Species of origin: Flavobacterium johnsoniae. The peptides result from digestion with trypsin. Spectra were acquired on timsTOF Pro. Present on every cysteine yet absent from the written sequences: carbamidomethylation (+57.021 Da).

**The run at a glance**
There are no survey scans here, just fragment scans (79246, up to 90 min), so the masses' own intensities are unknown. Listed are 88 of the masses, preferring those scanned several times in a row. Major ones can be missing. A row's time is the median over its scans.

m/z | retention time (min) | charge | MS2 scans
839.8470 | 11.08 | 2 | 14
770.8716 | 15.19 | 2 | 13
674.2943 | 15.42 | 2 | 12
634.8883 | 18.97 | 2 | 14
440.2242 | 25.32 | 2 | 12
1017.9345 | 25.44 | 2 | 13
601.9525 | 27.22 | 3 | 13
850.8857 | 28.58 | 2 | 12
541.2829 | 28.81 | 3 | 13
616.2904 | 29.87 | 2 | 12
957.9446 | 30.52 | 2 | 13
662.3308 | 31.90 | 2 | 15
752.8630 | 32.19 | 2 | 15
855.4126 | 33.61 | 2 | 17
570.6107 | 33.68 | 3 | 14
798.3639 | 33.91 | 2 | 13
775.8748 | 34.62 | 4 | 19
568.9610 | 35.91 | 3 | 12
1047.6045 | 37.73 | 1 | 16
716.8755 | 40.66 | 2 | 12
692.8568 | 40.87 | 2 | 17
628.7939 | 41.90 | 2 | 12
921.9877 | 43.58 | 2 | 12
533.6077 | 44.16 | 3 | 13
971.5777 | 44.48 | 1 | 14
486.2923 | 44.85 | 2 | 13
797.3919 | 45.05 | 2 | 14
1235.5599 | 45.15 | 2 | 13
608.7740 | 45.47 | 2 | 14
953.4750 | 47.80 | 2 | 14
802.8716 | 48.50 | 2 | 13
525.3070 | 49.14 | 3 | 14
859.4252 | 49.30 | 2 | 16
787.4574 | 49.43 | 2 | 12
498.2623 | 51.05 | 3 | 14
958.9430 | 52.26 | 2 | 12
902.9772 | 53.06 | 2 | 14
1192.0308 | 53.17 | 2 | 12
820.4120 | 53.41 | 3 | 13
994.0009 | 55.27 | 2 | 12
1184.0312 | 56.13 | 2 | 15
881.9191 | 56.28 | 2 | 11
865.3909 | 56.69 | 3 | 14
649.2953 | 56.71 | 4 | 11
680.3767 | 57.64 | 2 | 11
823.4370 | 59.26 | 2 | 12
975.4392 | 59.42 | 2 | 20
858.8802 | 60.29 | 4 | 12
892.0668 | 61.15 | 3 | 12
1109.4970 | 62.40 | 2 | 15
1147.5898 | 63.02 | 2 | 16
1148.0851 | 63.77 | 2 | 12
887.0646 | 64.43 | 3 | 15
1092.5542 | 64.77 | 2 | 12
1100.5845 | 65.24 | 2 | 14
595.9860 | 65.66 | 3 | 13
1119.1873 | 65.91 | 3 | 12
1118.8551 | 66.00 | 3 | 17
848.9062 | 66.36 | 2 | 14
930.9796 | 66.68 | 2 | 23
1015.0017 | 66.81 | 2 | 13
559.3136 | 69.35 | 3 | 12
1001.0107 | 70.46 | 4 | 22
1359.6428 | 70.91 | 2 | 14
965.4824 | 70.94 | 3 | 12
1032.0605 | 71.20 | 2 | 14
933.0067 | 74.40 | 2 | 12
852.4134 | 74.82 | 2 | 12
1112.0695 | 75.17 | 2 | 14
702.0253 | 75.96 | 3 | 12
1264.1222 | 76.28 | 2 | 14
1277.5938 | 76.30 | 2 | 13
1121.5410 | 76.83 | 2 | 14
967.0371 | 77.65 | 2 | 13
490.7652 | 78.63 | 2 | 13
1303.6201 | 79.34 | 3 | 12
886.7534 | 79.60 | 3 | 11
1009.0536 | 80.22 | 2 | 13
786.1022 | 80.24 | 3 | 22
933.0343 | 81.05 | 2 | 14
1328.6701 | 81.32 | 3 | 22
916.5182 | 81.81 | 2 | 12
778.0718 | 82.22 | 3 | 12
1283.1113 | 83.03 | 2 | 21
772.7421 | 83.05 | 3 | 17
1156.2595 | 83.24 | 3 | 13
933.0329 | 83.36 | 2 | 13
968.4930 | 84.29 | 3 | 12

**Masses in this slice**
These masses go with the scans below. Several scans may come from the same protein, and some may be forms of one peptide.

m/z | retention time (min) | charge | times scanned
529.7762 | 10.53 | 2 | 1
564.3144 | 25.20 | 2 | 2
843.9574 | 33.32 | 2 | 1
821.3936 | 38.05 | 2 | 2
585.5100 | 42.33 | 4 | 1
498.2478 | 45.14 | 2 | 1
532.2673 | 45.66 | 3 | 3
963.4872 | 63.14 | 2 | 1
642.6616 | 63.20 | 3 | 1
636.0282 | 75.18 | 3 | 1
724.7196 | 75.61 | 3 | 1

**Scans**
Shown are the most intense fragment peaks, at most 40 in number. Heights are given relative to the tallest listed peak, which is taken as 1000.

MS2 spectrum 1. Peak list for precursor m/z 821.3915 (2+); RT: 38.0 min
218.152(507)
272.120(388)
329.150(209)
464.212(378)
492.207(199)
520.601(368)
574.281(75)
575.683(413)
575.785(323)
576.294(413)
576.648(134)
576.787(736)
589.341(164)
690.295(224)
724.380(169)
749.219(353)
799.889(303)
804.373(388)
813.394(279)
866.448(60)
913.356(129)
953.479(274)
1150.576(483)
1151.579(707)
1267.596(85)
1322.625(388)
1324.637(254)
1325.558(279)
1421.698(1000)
Rank 1: GYVGDPTSNYN[+0.9840]GVVAK (moderate, 65%) or GYVGDPTSN[+0.9840]YNGVVAK (very low, 15%)
Positional isomers that this scan does not fully resolve.
From: Candidate beta-glycosidase Glycoside hydrolase family 3 (Fjoh_3389, A5FEH0), if the peptide is right
Labelled peaks for the first candidate:
m/z 218.152: y2
m/z 464.212: a5
m/z 492.207: b5
m/z 575.785: y11²⁺
m/z 1150.576: y11
m/z 1322.625: y13
m/z 1325.558: b13
m/z 1421.698: y14

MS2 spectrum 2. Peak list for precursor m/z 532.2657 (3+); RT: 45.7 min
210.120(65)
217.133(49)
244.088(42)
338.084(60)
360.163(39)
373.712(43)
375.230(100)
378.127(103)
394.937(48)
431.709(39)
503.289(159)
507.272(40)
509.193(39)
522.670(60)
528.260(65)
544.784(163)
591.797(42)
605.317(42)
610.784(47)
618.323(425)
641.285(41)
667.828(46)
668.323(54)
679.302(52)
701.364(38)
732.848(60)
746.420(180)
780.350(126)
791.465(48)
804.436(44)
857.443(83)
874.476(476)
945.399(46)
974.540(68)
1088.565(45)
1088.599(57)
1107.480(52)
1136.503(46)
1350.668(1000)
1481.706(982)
Rank 1: IMDFDVQKDQVTR (very high, 99%)
From: non-specific protein-tyrosine kinase (wzc, A5FN22)
Labelled peaks:
m/z 217.133: a2
m/z 360.163: b3
m/z 373.712: y6²⁺
m/z 375.230: y3
m/z 503.289: y4
m/z 544.784: y9²⁺
m/z 610.784: b10²⁺
m/z 618.323: y5
m/z 732.848: y12-NH3²⁺
m/z 746.420: y6
m/z 857.443: y7-NH3
m/z 874.476: y7
m/z 1088.565: y9
m/z 1350.668: y11
m/z 1481.706: y12

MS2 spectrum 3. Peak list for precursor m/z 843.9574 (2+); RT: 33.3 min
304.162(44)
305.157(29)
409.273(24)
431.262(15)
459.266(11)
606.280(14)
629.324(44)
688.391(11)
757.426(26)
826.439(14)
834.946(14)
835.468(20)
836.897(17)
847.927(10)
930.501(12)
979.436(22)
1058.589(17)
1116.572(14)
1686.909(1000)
Rank 1: VPVYLDDKKPIDER (high, 90%)
From: Candidate beta-glycosidase Glycoside hydrolase family 3 (Fjoh_3389, A5FEH0)
Labelled peaks:
m/z 304.162: y2
m/z 459.266: b4
m/z 629.324: y5
m/z 757.426: y6
m/z 834.946: precursor-H2O²⁺
m/z 930.501: b8
m/z 1058.589: b9
m/z 1686.909: precursor

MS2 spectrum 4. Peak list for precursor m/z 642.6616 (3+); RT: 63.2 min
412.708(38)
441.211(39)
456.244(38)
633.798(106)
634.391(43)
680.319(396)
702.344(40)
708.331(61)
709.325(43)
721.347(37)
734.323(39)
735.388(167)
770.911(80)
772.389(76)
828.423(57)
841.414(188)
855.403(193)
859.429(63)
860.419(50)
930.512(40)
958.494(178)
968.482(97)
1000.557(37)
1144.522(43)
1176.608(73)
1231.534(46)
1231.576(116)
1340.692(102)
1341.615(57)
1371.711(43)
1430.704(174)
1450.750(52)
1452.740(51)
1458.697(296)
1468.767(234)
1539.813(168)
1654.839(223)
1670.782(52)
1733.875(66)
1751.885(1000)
Rank 1: unidentified

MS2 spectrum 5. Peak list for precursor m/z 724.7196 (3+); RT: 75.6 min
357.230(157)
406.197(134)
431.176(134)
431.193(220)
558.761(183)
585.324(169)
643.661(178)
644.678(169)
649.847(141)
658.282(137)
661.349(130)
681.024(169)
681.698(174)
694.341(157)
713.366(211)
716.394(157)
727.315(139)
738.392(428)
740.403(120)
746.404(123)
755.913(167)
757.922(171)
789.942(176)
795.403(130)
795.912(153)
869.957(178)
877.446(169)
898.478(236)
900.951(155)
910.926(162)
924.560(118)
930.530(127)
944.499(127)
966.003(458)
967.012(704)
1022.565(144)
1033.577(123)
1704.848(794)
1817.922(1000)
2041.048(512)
Rank 1: LQIIDNPGFYIGKEYFVR (high, 90%)
From: non-specific protein-tyrosine kinase (wzc, A5FN22)
Labelled peaks:
m/z 661.349: y10²⁺
m/z 713.366: y5
m/z 738.392: y12²⁺
m/z 795.403: y13²⁺
m/z 898.478: y7
m/z 900.951: y15-NH3²⁺
m/z 966.003: y16²⁺
m/z 1704.848: y14
m/z 1817.922: y15
m/z 2041.048: y17-H2O

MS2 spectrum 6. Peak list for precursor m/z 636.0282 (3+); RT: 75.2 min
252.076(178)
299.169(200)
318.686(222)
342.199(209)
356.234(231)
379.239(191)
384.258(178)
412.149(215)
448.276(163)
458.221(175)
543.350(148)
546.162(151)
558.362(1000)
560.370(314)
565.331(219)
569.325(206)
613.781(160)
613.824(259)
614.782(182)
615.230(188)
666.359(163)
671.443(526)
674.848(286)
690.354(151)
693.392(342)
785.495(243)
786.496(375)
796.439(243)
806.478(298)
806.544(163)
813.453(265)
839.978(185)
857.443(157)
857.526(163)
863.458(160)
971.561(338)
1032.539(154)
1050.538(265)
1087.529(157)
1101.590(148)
Rank 1: LPAPSVAGIEDANIIAGVAK (high, 90%)
From: non-specific protein-tyrosine kinase (wzc, A5FN22)
Labelled peaks:
m/z 299.169: int ANI
m/z 379.239: b4
m/z 558.362: y6
m/z 565.331: b6
m/z 671.443: y7
m/z 693.392: b8
m/z 785.495: y8
m/z 806.478: b9
m/z 971.561: y10
m/z 1032.539: b11-H2O
m/z 1050.538: b11

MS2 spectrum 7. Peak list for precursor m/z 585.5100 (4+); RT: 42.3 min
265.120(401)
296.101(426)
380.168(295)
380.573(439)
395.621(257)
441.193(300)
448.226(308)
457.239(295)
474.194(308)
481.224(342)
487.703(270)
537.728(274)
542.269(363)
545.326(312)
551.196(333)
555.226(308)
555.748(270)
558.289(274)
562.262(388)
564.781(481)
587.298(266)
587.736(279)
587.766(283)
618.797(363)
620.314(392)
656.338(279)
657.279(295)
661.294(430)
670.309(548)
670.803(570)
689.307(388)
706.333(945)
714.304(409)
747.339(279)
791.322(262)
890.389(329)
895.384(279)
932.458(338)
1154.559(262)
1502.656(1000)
Rank 1: EGHANSREEISEYMSGNICR (high, 90%)
From: (2Fe-2S)-binding domain protein (Fjoh_4202, A5FC66)
Labelled peaks:
m/z 380.168: int GHAN
m/z 441.193: b8²⁺
m/z 448.226: y3
m/z 562.262: b10²⁺
m/z 661.294: b12-H2O²⁺
m/z 670.309: b12²⁺
m/z 689.307: y6-NH3
m/z 706.333: y6
m/z 1502.656: b13

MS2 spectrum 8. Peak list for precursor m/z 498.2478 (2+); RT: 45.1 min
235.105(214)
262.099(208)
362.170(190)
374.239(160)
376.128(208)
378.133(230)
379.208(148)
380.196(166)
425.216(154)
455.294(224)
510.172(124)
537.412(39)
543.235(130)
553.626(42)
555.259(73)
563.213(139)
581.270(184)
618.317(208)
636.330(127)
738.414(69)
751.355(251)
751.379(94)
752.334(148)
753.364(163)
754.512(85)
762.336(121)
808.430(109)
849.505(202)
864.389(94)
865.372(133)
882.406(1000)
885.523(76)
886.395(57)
Rank 1: IMDFDVQK (very high, 98%)
From: non-specific protein-tyrosine kinase (wzc, A5FN22)
Labelled peaks:
m/z 362.170: int FDV
m/z 374.239: y3
m/z 618.317: y5-H2O
m/z 636.330: y5
m/z 751.355: y6
m/z 864.389: y7-H2O
m/z 865.372: y7-NH3
m/z 882.406: y7

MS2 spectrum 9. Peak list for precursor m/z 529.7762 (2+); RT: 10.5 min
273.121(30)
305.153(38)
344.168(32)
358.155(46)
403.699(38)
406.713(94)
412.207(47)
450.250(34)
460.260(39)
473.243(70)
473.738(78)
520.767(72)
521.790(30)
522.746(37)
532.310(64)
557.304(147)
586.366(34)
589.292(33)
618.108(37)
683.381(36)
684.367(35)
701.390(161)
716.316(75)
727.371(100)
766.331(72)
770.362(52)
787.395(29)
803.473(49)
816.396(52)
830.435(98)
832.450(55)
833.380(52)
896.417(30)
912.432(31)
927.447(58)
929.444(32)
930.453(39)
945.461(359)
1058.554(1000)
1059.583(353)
Rank 1: IDEDSRVPK (very high, 99%)
From: Transcriptional regulator, GntR family (SAMN05444388_11287, A0A1M6Z887)
Labelled peaks:
m/z 358.155: b3
m/z 406.713: y7-H2O²⁺
m/z 473.243: y8²⁺
m/z 520.767: precursor-H2O²⁺
m/z 586.366: y5
m/z 683.381: y6-H2O
m/z 684.367: y6-NH3
m/z 701.390: y6
m/z 716.316: b6
m/z 830.435: y7
m/z 912.432: b8
m/z 927.447: y8-H2O
m/z 945.461: y8

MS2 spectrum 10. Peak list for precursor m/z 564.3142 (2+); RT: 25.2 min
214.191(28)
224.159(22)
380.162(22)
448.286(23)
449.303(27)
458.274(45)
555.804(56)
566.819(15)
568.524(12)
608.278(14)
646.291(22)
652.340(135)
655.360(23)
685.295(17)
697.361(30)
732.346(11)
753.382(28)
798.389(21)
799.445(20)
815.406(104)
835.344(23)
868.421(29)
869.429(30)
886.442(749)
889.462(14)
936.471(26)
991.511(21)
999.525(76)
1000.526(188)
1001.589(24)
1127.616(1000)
Rank 1: KIAYYNSLR (very high, 99%)
From: non-specific protein-tyrosine kinase (wzc, A5FN22)
Labelled peaks:
m/z 214.191: a2
m/z 458.274: b4-H2O
m/z 555.804: precursor-NH3²⁺
m/z 652.340: y5
m/z 815.406: y6
m/z 886.442: y7
m/z 999.525: y8
m/z 1127.616: precursor

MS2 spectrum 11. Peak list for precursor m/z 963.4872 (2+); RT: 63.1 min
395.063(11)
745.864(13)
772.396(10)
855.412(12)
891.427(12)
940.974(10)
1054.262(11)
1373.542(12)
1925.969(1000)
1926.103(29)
Rank 1: RGELTNTSVIFNGFENK (low, 60%)
From: non-specific protein-tyrosine kinase (wzc, A5FN22), if the peptide is right
Labelled peaks:
m/z 772.396: b7
m/z 855.412: y7
m/z 1925.969: precursor

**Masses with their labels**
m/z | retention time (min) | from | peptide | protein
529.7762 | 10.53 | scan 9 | IDEDSRVPK | Transcriptional regulator, GntR family (A0A1M6Z887)
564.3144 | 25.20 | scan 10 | KIAYYNSLR | wzc
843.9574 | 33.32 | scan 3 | VPVYLDDKKPIDER | Candidate beta-glycosidase Glycoside hydrolase family 3 (A5FEH0)
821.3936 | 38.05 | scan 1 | GYVGDPTSNYN[+0.9840]GVVAK (uncertain) | Candidate beta-glycosidase Glycoside hydrolase family 3 (A5FEH0), if the peptide is right
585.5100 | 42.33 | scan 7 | EGHANSREEISEYMSGNICR | (2Fe-2S)-binding domain protein (A5FC66)
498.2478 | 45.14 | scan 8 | IMDFDVQK | wzc
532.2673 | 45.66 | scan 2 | IMDFDVQKDQVTR | wzc
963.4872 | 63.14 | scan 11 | RGELTNTSVIFNGFENK (uncertain) | wzc, if the peptide is right
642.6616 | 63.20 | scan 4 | unassigned | -
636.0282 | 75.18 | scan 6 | LPAPSVAGIEDANIIAGVAK | wzc
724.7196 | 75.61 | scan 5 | LQIIDNPGFYIGKEYFVR | wzc

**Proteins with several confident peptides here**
- Scans 2, 5, 6, 8 and 10: 5 peptides of non-specific protein-tyrosine kinase (wzc, A5FN22). These scans cover residues 206-223, 332-353 and 365-384 of its 815 residues. Scan 11 may belong here too.